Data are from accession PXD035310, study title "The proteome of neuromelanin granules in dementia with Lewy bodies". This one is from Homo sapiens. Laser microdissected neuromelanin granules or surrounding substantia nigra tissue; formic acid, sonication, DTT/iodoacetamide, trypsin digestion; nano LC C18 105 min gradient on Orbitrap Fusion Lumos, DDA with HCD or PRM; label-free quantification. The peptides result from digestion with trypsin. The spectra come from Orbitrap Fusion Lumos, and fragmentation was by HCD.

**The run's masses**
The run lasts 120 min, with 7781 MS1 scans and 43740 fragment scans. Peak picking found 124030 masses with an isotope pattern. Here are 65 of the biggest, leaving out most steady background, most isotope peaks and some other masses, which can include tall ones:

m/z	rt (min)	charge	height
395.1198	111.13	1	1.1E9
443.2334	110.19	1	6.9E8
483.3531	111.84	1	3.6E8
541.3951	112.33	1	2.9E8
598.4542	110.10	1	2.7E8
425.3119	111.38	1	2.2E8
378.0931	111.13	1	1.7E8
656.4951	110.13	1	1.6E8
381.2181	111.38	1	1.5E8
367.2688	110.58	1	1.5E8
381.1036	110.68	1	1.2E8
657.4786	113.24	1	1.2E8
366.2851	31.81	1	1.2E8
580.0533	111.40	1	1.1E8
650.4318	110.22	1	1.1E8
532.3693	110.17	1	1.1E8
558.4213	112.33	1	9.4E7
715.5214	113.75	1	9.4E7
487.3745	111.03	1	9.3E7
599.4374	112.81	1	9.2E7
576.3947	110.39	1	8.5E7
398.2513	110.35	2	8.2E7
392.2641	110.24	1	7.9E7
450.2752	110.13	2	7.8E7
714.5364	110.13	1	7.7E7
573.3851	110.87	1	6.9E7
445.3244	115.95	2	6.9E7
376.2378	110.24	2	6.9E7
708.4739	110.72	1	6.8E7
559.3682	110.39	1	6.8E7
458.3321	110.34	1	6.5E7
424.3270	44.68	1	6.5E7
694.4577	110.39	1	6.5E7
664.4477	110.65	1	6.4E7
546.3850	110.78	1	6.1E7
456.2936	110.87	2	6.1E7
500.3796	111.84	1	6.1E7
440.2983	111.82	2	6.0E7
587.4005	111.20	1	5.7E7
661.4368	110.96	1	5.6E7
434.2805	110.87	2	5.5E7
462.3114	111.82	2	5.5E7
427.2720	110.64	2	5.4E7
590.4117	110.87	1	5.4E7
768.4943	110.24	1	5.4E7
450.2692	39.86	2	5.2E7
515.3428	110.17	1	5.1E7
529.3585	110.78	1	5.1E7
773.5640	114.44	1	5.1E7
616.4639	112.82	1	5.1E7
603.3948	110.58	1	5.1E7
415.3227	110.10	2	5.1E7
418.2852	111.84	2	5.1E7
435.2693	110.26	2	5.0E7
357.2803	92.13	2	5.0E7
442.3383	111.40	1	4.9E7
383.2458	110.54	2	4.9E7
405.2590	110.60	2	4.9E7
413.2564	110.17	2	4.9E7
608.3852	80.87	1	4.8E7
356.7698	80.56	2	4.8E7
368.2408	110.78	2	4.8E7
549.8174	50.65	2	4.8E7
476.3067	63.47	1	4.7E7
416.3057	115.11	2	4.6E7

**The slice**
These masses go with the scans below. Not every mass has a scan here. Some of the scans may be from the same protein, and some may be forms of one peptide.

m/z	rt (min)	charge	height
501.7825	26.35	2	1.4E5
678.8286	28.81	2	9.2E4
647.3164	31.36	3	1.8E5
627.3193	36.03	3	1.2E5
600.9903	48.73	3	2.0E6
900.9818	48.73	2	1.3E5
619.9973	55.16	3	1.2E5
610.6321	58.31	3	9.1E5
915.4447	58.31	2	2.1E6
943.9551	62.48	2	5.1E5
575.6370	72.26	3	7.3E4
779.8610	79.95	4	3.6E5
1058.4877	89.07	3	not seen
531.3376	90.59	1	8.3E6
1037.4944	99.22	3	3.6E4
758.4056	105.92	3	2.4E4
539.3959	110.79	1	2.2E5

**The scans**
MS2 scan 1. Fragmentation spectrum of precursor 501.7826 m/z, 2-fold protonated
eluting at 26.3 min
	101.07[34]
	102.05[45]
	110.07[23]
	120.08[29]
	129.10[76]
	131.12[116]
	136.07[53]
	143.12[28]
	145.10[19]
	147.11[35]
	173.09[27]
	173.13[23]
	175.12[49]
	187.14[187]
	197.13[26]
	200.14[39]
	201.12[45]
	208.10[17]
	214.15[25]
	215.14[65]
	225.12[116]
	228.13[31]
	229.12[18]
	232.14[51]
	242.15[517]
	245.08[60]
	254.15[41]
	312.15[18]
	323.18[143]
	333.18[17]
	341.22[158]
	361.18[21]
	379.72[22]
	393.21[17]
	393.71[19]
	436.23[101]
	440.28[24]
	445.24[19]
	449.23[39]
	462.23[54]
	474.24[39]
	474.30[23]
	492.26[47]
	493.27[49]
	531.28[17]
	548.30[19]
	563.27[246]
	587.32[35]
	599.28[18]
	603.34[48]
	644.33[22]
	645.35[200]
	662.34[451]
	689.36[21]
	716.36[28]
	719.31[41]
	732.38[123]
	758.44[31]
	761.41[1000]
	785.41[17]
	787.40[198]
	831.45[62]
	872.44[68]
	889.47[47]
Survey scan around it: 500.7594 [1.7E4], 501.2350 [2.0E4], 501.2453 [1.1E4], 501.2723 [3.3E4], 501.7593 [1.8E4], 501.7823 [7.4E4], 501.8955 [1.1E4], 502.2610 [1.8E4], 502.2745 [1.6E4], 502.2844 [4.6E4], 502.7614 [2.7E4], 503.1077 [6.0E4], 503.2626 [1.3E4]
Peak labels:
y(1) +R: 175.12
y(2) +G: 232.14
y(3) +E: 361.18
y(4) +T: 462.23
y(5) +T: 563.27
y(6) +V: 662.34
y(7) +V: 761.41
y(8) +Q: 889.47
y(8)^2: 445.24
b(2) +IQ: 242.15
b(3) +V: 341.22
b(4) +V: 440.28
y(6)-18: 644.33
y(8)-17: 872.44
y(8)-18^2: 436.23
b(2)-17: 225.12
a(2): 214.15
precursor-17^2: 493.27
internal-VT-28: 173.13
internal-QV-28: 200.14
internal-VT: 201.12
internal-QV: 228.13
immonium Q: 101.07
immonium E: 102.05
Proposed sequence: IQVVTTEGR (firm)

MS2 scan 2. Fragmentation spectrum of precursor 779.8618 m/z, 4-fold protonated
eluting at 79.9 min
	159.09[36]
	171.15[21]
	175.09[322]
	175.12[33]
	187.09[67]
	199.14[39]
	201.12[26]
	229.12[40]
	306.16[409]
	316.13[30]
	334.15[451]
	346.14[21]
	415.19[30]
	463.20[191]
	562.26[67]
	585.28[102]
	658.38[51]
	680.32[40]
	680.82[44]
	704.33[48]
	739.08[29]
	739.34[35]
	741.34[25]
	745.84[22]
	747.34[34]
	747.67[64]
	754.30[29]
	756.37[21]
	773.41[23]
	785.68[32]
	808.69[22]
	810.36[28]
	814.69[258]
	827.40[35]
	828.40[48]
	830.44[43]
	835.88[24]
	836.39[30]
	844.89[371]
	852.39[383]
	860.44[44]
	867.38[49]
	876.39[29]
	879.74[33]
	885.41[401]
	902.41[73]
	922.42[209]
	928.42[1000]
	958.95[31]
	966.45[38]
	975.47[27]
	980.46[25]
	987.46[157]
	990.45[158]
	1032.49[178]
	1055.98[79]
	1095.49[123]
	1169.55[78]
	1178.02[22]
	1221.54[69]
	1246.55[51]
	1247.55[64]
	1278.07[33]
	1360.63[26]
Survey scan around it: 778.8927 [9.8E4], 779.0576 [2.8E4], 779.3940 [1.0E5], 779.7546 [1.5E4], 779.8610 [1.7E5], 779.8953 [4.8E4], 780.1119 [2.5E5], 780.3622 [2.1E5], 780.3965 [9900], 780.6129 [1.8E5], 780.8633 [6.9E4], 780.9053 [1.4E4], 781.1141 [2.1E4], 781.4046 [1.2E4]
Peak labels:
y(1) +R: 175.12
y(5): 658.38
y(6) +D: 773.41
y(7) +S: 860.44
y(8) +D: 975.47
y(9) +G: 1032.49
y(10) +H: 1169.55
y(10)^2: 585.28
y(13)^2 +GTY: 745.84
y(15)^2 +PT: 844.89
y(16)^2 +D: 902.41
y(17)^2 +I: 958.95
y(18)^2 +G: 987.46
y(19)^2 +H: 1055.98
y(19)^3: 704.33
y(20)^3 +E: 747.34
y(21)^2 +D: 1178.02
y(21)^3: 785.68
y(22)^2 +S: 1221.54
y(22)^3: 814.69
y(23)^2 +I: 1278.07
y(23)^3: 852.39
y(24)^3 +V: 885.41
y(25)^3 +E: 928.42
y(26)^3 +W: 990.45
b(2) +FW: 334.15
b(3) +E: 463.20
b(4) +V: 562.26
y(15)-18^2: 835.88
a(2): 306.16
internal-IS: 201.12
internal-EV: 229.12
internal-WE: 316.13
internal-WEV: 415.19
immonium W: 159.09
y(20)^3 iso1: 747.67
y(15)-18^2 iso1: 836.39
Proposed sequence: FWEVISDEHGIDPTGTYHGDSDLQLER (firm)

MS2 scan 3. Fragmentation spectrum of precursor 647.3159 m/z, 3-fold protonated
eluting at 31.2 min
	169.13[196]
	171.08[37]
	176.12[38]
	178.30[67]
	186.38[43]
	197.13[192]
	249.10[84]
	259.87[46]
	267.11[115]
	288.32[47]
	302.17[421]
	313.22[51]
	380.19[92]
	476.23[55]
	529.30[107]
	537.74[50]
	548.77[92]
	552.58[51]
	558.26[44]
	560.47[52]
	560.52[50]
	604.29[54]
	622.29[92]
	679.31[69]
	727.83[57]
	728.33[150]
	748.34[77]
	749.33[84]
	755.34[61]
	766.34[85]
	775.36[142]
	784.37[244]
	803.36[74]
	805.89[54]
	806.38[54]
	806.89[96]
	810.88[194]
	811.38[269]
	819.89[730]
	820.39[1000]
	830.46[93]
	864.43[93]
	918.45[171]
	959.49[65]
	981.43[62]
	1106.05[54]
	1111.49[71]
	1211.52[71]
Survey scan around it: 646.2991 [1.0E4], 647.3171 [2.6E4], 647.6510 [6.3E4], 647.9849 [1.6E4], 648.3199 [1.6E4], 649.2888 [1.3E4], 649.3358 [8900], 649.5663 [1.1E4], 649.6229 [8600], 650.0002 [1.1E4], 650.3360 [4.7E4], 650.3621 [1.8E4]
Peak labels:
y(3) +PVS: 302.17
y(8): 830.46
y(9) +E: 959.49
b(2) +EH: 267.11
b(3) +L: 380.19
b(5) +NQ: 622.29
b(6) +G: 679.31
b(7) +S: 766.34
b(9) +SQ: 981.43
b(11) +ET: 1211.52
b(13)^2 +DK: 727.83
b(14)^2 +L: 784.37
b(15)^2 +A: 819.89
b(2)-18: 249.10
b(5)-18: 604.29
b(7)-18: 748.34
b(14)-18^2: 775.36
b(15)-18^2: 810.88
b(15)-17^2: 811.38
internal-PV-28: 169.13
internal-PV: 197.13
internal-KLA: 313.22
b(15)^2 iso1: 820.39
Proposed sequence: EHLNQGSSQETDKLAPVS (firm)

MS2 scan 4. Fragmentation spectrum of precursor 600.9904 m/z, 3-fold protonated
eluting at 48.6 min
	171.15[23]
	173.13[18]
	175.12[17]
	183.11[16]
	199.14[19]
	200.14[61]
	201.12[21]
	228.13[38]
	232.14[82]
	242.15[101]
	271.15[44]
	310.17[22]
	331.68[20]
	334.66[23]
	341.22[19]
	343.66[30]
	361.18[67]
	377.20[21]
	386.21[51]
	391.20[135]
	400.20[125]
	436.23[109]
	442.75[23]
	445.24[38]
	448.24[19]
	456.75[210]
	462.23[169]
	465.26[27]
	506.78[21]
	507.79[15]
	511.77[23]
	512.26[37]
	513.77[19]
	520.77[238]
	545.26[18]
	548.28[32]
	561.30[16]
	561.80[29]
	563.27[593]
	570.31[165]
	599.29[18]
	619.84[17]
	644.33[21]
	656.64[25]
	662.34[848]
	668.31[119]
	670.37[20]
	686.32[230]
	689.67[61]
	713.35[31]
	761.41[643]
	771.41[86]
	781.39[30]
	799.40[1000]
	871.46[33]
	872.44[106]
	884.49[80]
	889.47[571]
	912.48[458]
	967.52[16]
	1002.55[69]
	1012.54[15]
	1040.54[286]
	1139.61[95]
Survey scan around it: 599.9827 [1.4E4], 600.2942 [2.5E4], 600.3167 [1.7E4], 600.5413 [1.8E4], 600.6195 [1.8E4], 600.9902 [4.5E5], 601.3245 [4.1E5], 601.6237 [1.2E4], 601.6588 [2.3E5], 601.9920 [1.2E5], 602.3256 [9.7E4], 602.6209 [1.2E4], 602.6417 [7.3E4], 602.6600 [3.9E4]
Relative to scan 1, the neutral mass is about 798.40 Da heavier. Shared peaks include that scan's y(2), y(3), y(4), y(5), y(6), y(7), y(8) and y(8)^2. Moved by the same mass: that scan's b(2) to 1040.54 (b(10) here), b(3) to 1139.61 (b(11) here).
Peak labels:
y(1) +R: 175.12
y(2) +G: 232.14
y(3) +E: 361.18
y(4) +T: 462.23
y(5) +T: 563.27
y(6) +V: 662.34
y(6)^2: 331.68
y(7) +V: 761.41
y(8) +Q: 889.47
y(8)^2: 445.24
y(9) +I: 1002.55
b(2) +NR: 271.15
b(6): 599.29
b(7) +S: 686.32
b(7)^2: 343.66
b(8) +L: 799.40
b(8)^2: 400.20
b(9) +I: 912.48
b(9)^2: 456.75
b(10) +Q: 1040.54
b(10)^2: 520.77
b(11) +V: 1139.61
b(11)^2: 570.31
b(12)^2 +V: 619.84
b(13)^2 +T: 670.37
y(5)-18: 545.26
y(6)-18: 644.33
y(8)-18: 871.46
y(8)-17: 872.44
y(8)-18^2: 436.23
b(7)-18: 668.31
b(7)-18^2: 334.66
b(8)-18: 781.39
b(8)-18^2: 391.20
b(9)-17^2: 448.24
b(10)-18^2: 511.77
b(10)-17^2: 512.26
b(11)-18^2: 561.30
b(11)-17^2: 561.80
a(8): 771.41
a(9): 884.49
a(10): 1012.54
internal-VV-28: 171.15
internal-SL-28: 173.13
internal-SL-18: 183.11
internal-VV: 199.14
internal-QV-28: 200.14
internal-SL: 201.12
internal-QV: 228.13
internal-IQ: 242.15
internal-IQV: 341.22
Proposed sequence: NRPSSGSLIQVVTTEGR (firm)

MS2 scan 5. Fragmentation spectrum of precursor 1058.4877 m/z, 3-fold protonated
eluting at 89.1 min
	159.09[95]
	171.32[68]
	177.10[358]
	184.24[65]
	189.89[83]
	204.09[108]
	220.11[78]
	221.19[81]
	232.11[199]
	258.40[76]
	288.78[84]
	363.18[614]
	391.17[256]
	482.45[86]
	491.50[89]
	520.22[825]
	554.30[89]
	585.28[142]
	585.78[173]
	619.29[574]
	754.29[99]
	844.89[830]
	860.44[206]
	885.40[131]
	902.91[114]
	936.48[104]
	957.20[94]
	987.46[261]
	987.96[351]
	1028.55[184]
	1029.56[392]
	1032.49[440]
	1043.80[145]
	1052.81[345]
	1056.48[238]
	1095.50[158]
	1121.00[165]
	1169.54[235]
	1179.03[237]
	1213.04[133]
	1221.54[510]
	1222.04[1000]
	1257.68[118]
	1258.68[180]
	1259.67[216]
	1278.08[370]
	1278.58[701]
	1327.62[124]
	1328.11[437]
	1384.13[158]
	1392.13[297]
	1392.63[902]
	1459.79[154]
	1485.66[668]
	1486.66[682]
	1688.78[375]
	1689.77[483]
Peak labels:
y(7): 860.44
y(9) +GD: 1032.49
y(10) +H: 1169.54
y(10)^2: 585.28
y(15): 1688.78
y(15)^2: 844.89
y(18)^2 +GID: 987.46
y(22)^2: 1221.54
y(23)^2 +I: 1278.08
y(24)^2 +V: 1327.62
y(25)^2 +E: 1392.13
b(2) +(cam)-FW: 391.17
b(3) +E: 520.22
b(4) +V: 619.29
b(12): 1485.66
a(1): 177.10
a(2): 363.18
precursor-17^3: 1052.81
immonium W: 159.09
y(10)^2 iso1: 585.78
y(18)^2 iso1: 987.96
y(22)^2 iso1: 1222.04
y(23)^2 iso1: 1278.58
y(25)^2 iso1: 1392.63
b(12) iso1: 1486.66
y(15) iso1: 1689.77
Proposed sequence: (cam)-FWEVISDEHGIDPTGTYHGDSDLQLER (speculative)

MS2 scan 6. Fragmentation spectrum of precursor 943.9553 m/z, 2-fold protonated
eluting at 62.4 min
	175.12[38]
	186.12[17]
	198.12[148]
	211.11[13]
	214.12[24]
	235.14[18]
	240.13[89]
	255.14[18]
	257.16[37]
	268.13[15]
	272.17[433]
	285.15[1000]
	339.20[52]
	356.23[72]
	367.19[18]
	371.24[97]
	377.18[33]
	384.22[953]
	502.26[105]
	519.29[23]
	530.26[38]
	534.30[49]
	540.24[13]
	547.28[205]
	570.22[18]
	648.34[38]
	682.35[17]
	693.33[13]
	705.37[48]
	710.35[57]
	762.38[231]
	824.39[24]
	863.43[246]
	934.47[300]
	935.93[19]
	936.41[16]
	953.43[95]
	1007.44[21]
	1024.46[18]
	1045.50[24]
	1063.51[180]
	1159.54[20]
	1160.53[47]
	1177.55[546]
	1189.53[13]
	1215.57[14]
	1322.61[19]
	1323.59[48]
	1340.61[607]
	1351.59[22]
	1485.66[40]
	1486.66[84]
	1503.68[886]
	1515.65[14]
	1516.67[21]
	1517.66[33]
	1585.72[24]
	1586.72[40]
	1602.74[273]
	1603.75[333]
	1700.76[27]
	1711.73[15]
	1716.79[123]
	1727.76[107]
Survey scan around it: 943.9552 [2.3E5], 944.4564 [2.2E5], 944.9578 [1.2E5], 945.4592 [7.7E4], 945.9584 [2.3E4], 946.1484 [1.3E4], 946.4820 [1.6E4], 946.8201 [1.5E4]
Peak labels:
y(1) +R: 175.12
y(2) +P: 272.17
y(3) +V: 371.24
y(4) +Y: 534.30
y(5) +N: 648.34
y(6) +G: 705.37
y(7) +G: 762.38
y(8) +T: 863.43
y(9) +A: 934.47
y(10) +E: 1063.51
y(11) +N: 1177.55
y(12) +Y: 1340.61
y(13) +Y: 1503.68
y(14) +V: 1602.74
y(15) +N: 1716.79
b(2) +(cam)-IN: 285.15
b(3) +V: 384.22
b(4) +Y: 547.28
b(5) +Y: 710.35
b(6) +N: 824.39
b(7) +E: 953.43
b(8) +A: 1024.46
b(13): 1516.67
y(2)-17: 255.14
y(10)-18: 1045.50
y(11)-18: 1159.54
y(11)-17: 1160.53
y(12)-18: 1322.61
y(12)-17: 1323.59
y(13)-18: 1485.66
y(13)-17: 1486.66
y(14)-17: 1585.72
b(2)-17: 268.13
b(3)-17: 367.19
b(4)-17: 530.26
b(5)-17: 693.33
b(7)-17: 936.41
b(8)-17: 1007.44
a(2): 257.16
a(3): 356.23
a(4): 519.29
a(5): 682.35
internal-NV-28: 186.12
internal-NV: 214.12
internal-NVY: 377.18
internal-NVYY: 540.24
internal-YYNE: 570.22
b(13) iso1: 1517.66
y(14)-17 iso1: 1586.72
y(14) iso1: 1603.75
Proposed sequence: (cam)-INVYYNEATGGNYVPR (tentative)

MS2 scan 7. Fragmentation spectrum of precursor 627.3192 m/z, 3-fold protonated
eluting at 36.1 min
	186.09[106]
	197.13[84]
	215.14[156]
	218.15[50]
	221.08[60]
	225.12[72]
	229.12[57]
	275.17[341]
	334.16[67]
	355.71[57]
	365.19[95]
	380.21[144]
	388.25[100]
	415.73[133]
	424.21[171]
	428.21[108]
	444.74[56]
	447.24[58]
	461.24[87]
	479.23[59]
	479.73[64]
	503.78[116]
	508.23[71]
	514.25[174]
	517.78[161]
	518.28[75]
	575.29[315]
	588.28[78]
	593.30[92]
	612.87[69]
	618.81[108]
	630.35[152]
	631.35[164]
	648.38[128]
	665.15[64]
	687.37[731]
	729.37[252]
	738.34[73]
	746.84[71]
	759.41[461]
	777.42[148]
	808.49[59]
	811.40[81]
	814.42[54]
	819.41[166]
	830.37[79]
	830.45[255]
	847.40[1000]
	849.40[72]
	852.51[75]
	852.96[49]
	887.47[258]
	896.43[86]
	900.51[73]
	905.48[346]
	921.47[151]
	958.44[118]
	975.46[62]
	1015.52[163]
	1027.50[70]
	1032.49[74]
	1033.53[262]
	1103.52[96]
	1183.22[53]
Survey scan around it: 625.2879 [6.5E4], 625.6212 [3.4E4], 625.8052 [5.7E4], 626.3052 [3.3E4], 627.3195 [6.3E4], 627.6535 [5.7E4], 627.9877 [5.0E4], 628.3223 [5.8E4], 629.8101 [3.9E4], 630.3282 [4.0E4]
Peak labels:
y(2) +AK: 218.15
y(3) +G: 275.17
y(4) +I: 388.25
y(6) +NQ: 630.35
y(7) +G: 687.37
y(8) +C(cam): 847.40
y(8)^2: 424.21
y(9) +Q: 975.46
y(10) +G: 1032.49
y(11) +A: 1103.52
y(15)^2: 819.41
b(6): 777.42
b(8) +AG: 905.48
b(9) +Q: 1033.53
b(13)^2: 746.84
y(8)-17: 830.37
y(9)-17: 958.44
y(10)-17^2: 508.23
b(2)-18: 225.12
b(5)-18: 631.35
b(6)-18: 759.41
b(6)-18^2: 380.21
b(7)-18: 830.45
b(7)-18^2: 415.73
b(8)-18: 887.47
b(9)-18: 1015.52
b(10)-18^2: 588.28
b(13)-17^2: 738.34
a(2): 215.14
internal-GQ: 186.09
Proposed sequence: EIVH(cam)IQAGQC(cam)GNQIGAK (speculative) or EIVH(cam)LQAGQC(cam)GNQIGAK (speculative)

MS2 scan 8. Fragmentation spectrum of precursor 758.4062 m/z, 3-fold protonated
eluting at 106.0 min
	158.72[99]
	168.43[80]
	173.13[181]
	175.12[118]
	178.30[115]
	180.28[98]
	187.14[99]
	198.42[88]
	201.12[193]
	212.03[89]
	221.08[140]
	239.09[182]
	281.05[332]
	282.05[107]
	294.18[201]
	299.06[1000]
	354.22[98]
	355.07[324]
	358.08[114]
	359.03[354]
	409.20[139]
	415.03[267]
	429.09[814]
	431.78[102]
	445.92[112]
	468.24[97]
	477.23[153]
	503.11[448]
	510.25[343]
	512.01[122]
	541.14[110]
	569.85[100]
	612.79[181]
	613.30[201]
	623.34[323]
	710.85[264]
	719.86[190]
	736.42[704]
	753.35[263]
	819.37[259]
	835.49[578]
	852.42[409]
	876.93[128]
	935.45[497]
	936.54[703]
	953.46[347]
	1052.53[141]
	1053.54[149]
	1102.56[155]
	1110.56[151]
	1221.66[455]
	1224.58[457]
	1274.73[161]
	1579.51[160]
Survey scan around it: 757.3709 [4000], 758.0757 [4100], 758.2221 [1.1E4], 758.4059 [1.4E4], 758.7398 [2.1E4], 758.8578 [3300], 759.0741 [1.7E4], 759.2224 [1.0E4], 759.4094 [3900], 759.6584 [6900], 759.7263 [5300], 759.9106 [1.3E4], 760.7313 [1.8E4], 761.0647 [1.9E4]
Peak labels:
y(2) +FK: 294.18
y(3) +D: 409.20
y(4) +T: 510.25
y(5) +I: 623.34
y(6) +I: 736.42
y(7) +V: 835.49
y(8) +T: 936.54
y(11) +GDL: 1221.66
b(7): 753.35
b(8) +V: 852.42
b(9) +T: 953.46
b(9)^2: 477.23
b(10) +V: 1052.53
b(12) +GD: 1224.58
b(12)^2: 612.79
b(14)^2 +LT: 719.86
b(9)-18: 935.45
b(14)-18^2: 710.85
internal-VT-28: 173.13
internal-VT: 201.12
b(12)^2 iso1: 613.30
Proposed sequence: SSAQHLEVTVGDLTVIITDFK (firm)

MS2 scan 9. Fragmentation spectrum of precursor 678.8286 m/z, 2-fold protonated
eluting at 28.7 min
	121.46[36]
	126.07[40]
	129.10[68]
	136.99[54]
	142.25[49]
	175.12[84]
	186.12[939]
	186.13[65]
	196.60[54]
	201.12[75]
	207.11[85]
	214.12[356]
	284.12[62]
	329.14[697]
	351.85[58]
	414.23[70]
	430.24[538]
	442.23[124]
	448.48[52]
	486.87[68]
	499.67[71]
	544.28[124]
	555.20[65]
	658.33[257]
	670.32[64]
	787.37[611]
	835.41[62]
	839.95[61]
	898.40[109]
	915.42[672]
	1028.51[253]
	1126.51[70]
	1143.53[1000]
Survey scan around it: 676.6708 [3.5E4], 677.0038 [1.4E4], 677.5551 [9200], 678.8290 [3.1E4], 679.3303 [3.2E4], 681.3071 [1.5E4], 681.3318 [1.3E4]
Peak labels:
y(1) +R: 175.12
y(4) +PAS: 430.24
y(5) +N: 544.28
y(6) +N: 658.33
y(7) +E: 787.37
y(8) +Q: 915.42
y(9) +L: 1028.51
y(10) +D: 1143.53
b(2) +(cam)-GV: 214.12
b(3) +D: 329.14
b(4) +L: 442.23
y(8)-17: 898.40
y(10)-17: 1126.51
a(2): 186.12
a(4): 414.23
precursor-17^2: 670.32
Proposed sequence: (cam)-GVDLQENNPASR (fair)

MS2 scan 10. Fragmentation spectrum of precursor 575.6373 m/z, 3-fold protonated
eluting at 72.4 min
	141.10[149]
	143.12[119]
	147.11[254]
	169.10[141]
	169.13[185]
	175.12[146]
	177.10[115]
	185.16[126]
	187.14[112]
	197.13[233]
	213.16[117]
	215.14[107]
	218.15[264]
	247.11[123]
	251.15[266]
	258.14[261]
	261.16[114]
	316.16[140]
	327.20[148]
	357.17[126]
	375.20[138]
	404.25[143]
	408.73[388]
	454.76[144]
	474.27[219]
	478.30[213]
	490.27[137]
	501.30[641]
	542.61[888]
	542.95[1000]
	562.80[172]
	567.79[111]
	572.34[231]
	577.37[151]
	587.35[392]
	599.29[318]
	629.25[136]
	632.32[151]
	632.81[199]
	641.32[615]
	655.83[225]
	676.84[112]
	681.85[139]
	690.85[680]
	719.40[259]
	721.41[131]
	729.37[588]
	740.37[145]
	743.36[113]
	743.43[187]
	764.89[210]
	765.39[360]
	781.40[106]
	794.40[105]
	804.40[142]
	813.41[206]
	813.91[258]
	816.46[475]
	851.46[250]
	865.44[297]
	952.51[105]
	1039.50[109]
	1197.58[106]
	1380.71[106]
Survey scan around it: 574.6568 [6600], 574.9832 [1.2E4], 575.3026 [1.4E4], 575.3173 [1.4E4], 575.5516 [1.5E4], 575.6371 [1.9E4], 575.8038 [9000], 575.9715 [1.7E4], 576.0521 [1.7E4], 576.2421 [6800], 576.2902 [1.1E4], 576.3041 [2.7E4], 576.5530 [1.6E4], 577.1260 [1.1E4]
Peak labels:
y(1) +R: 175.12
y(5): 740.37
y(8) +AEV: 1039.50
y(10) +SA: 1197.58
y(10)^2: 599.29
y(11)^2 +L: 655.83
y(12)^2 +F: 729.37
y(13)^2 +A: 764.89
y(14)^2 +P: 813.41
y(14)^3: 542.61
b(2) +VP: 197.13
y(14)-18^2: 804.40
a(2): 169.13
y(14)^3 iso1: 542.95
y(13)^2 iso1: 765.39
y(14)^2 iso1: 813.91
Proposed sequence: VPAFLSAAEVEEH(cam)LR (tentative) or VPAFLSAAEVEE(cam)HLR (speculative) or VPAFLSAAEVE(cam)EHLR (speculative)

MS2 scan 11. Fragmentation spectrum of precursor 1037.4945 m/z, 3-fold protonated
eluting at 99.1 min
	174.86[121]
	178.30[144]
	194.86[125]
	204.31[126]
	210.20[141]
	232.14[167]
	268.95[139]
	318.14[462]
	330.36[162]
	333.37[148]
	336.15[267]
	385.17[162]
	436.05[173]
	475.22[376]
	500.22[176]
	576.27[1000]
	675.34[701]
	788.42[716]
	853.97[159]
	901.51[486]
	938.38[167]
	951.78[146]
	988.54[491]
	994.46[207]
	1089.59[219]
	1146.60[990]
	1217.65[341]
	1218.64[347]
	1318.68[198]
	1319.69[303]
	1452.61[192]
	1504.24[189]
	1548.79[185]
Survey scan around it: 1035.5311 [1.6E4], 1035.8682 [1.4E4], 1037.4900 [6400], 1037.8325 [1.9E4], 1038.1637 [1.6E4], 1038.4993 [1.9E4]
Peak labels:
y(2) +GR: 232.14
y(4) +QN(deam): 475.22
y(5) +T: 576.27
y(6) +V: 675.34
y(7) +L: 788.42
y(8) +L: 901.51
y(9) +S: 988.54
y(10) +T: 1089.59
y(11) +G: 1146.60
y(12) +A: 1217.65
y(13) +T: 1318.68
y(15) +TE: 1548.79
b(3) +ATY: 336.15
b(9): 994.46
b(3)-18: 318.14
y(12) iso1: 1218.64
y(13) iso1: 1319.69
Proposed sequence: ATYIGTSNWSGNYFTETAGTSLLVTQN(deam)GR (good)

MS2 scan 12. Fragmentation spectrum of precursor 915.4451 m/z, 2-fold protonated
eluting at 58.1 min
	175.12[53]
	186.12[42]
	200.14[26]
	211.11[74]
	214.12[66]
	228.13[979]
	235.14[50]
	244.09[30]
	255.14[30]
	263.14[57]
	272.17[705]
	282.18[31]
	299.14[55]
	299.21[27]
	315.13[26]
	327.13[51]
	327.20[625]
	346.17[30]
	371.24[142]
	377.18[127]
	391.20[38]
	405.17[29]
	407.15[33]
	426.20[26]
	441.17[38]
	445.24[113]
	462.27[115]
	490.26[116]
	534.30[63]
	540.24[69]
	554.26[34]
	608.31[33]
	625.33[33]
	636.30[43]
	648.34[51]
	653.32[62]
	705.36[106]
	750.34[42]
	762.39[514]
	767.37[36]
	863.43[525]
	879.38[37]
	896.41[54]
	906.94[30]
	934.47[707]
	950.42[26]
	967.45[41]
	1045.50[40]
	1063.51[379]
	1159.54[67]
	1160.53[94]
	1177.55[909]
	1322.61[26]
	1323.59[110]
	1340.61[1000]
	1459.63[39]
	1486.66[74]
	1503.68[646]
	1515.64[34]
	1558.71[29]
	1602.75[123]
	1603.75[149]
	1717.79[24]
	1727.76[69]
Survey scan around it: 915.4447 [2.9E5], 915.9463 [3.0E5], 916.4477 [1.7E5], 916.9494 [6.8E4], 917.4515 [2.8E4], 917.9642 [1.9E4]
Peak labels:
y(1) +R: 175.12
y(2) +P: 272.17
y(3) +V: 371.24
y(4) +Y: 534.30
y(5) +N: 648.34
y(6) +G: 705.36
y(7) +G: 762.39
y(8) +T: 863.43
y(9) +A: 934.47
y(10) +E: 1063.51
y(11) +N: 1177.55
y(12) +Y: 1340.61
y(13) +Y: 1503.68
y(14) +V: 1602.75
b(2) +IN: 228.13
b(3) +V: 327.20
b(4) +Y: 490.26
b(5) +Y: 653.32
b(6) +N: 767.37
b(7) +E: 896.41
b(8) +A: 967.45
b(13): 1459.63
b(14) +V: 1558.71
y(2)-17: 255.14
y(10)-18: 1045.50
y(11)-18: 1159.54
y(11)-17: 1160.53
y(12)-18: 1322.61
y(12)-17: 1323.59
y(13)-17: 1486.66
b(2)-17: 211.11
b(5)-17: 636.30
b(6)-17: 750.34
b(7)-17: 879.38
b(8)-17: 950.42
a(2): 200.14
a(3): 299.21
a(4): 462.27
a(5): 625.33
internal-NV-28: 186.12
internal-NV: 214.12
internal-VY-28: 235.14
internal-NE: 244.09
internal-VY: 263.14
internal-YY-28: 299.14
internal-NEA: 315.13
internal-YY: 327.13
internal-NVY: 377.18
internal-YNE: 407.15
internal-VYY: 426.20
internal-YYN: 441.17
internal-NVYY: 540.24
y(14) iso1: 1603.75
Proposed sequence: INVYYNEATGGNYVPR (firm)

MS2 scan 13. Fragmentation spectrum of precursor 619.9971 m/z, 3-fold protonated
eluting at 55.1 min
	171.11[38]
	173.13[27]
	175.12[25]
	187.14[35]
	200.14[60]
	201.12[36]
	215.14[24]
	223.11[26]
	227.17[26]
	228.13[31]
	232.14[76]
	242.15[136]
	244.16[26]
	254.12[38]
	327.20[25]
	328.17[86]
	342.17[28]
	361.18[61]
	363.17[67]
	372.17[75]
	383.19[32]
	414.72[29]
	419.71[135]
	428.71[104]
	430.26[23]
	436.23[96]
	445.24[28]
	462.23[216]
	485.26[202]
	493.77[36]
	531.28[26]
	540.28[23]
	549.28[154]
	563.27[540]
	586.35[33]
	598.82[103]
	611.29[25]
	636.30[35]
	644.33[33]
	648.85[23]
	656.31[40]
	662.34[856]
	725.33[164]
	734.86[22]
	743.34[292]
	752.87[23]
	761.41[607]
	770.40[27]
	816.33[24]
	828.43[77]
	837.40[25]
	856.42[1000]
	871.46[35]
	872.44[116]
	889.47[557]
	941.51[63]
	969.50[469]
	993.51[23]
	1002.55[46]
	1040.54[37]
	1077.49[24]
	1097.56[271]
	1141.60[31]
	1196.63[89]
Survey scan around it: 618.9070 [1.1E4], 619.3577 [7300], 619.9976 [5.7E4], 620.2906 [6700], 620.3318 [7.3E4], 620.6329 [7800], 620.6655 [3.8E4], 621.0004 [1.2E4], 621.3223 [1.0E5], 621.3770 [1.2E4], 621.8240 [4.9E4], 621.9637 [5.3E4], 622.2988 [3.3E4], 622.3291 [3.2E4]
Peak labels:
y(1) +R: 175.12
y(2) +G: 232.14
y(3) +E: 361.18
y(4) +T: 462.23
y(5) +T: 563.27
y(6) +V: 662.34
y(7) +V: 761.41
y(8) +Q: 889.47
y(8)^2: 445.24
y(9) +I: 1002.55
b(2) +(cam)-NR: 328.17
b(6): 656.31
b(7) +S: 743.34
b(7)^2: 372.17
b(8) +L: 856.42
b(8)^2: 428.71
b(9) +I: 969.50
b(9)^2: 485.26
b(10) +Q: 1097.56
b(10)^2: 549.28
b(11) +V: 1196.63
b(11)^2: 598.82
y(4)-17^2: 223.11
y(6)-18: 644.33
y(8)-18: 871.46
y(8)-17: 872.44
y(8)-18^2: 436.23
b(7)-18: 725.33
b(7)-18^2: 363.17
b(8)-18^2: 419.71
b(10)-18^2: 540.28
a(8): 828.43
a(9): 941.51
internal-SL-28: 173.13
internal-QV-28: 200.14
internal-SL: 201.12
internal-LI: 227.17
internal-QV: 228.13
internal-IQ: 242.15
internal-QVV: 327.20
Proposed sequence: (cam)-NRPSSGSLIQVVTTEGR (tentative)

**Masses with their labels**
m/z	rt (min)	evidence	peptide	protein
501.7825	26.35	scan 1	IQVVTTEGR	QDPR
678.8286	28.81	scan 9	(cam)-GVDLQENNPASR (uncertain)	RAB5C, if the peptide is right
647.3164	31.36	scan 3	EHLNQGSSQETDKLAPVS	SCG2
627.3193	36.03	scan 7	EIVH(cam)IQAGQC(cam)GNQIGAK (only a guess)	TUBB4A (or a close relative), if the peptide is right
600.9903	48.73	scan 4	NRPSSGSLIQVVTTEGR	QDPR
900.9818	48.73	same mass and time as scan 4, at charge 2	NRPSSGSLIQVVTTEGR	QDPR
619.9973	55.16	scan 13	(cam)-NRPSSGSLIQVVTTEGR (only a guess)	QDPR, if the peptide is right
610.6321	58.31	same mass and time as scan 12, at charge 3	INVYYNEATGGNYVPR	TUBB4A
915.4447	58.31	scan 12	INVYYNEATGGNYVPR	TUBB4A
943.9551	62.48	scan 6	(cam)-INVYYNEATGGNYVPR (uncertain)	TUBB4A, if the peptide is right
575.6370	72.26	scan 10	VPAFLSAAEVEEH(cam)LR (only a guess)	CRYM, if the peptide is right
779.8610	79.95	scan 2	FWEVISDEHGIDPTGTYHGDSDLQLER	TUBB4A (or a close relative)
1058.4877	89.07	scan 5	(cam)-FWEVISDEHGIDPTGTYHGDSDLQLER (only a guess)	TUBB4A (or a close relative), if the peptide is right
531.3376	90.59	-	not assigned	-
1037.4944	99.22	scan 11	ATYIGTSNWSGNYFTETAGTSLLVTQN(deam)GR	PLD3
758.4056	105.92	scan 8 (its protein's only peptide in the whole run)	SSAQHLEVTVGDLTVIITDFK	YAF2 (rests on one peptide)
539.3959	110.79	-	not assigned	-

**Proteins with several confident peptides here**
- Scans 1 and 4: 2 peptides of Dihydropteridine reductase (QDPR, P09417). These scans cover residues 220-236 of its 244 residues. Scan 13 may belong here too.
- Scans 2 and 12: 2 peptides of Tubulin beta-4A chain (TUBB4A, P04350). These scans cover residues 20-62 of its 444 residues. 1 of the peptides could also come from a close relative. Scans 5, 6 and 7 may belong here too.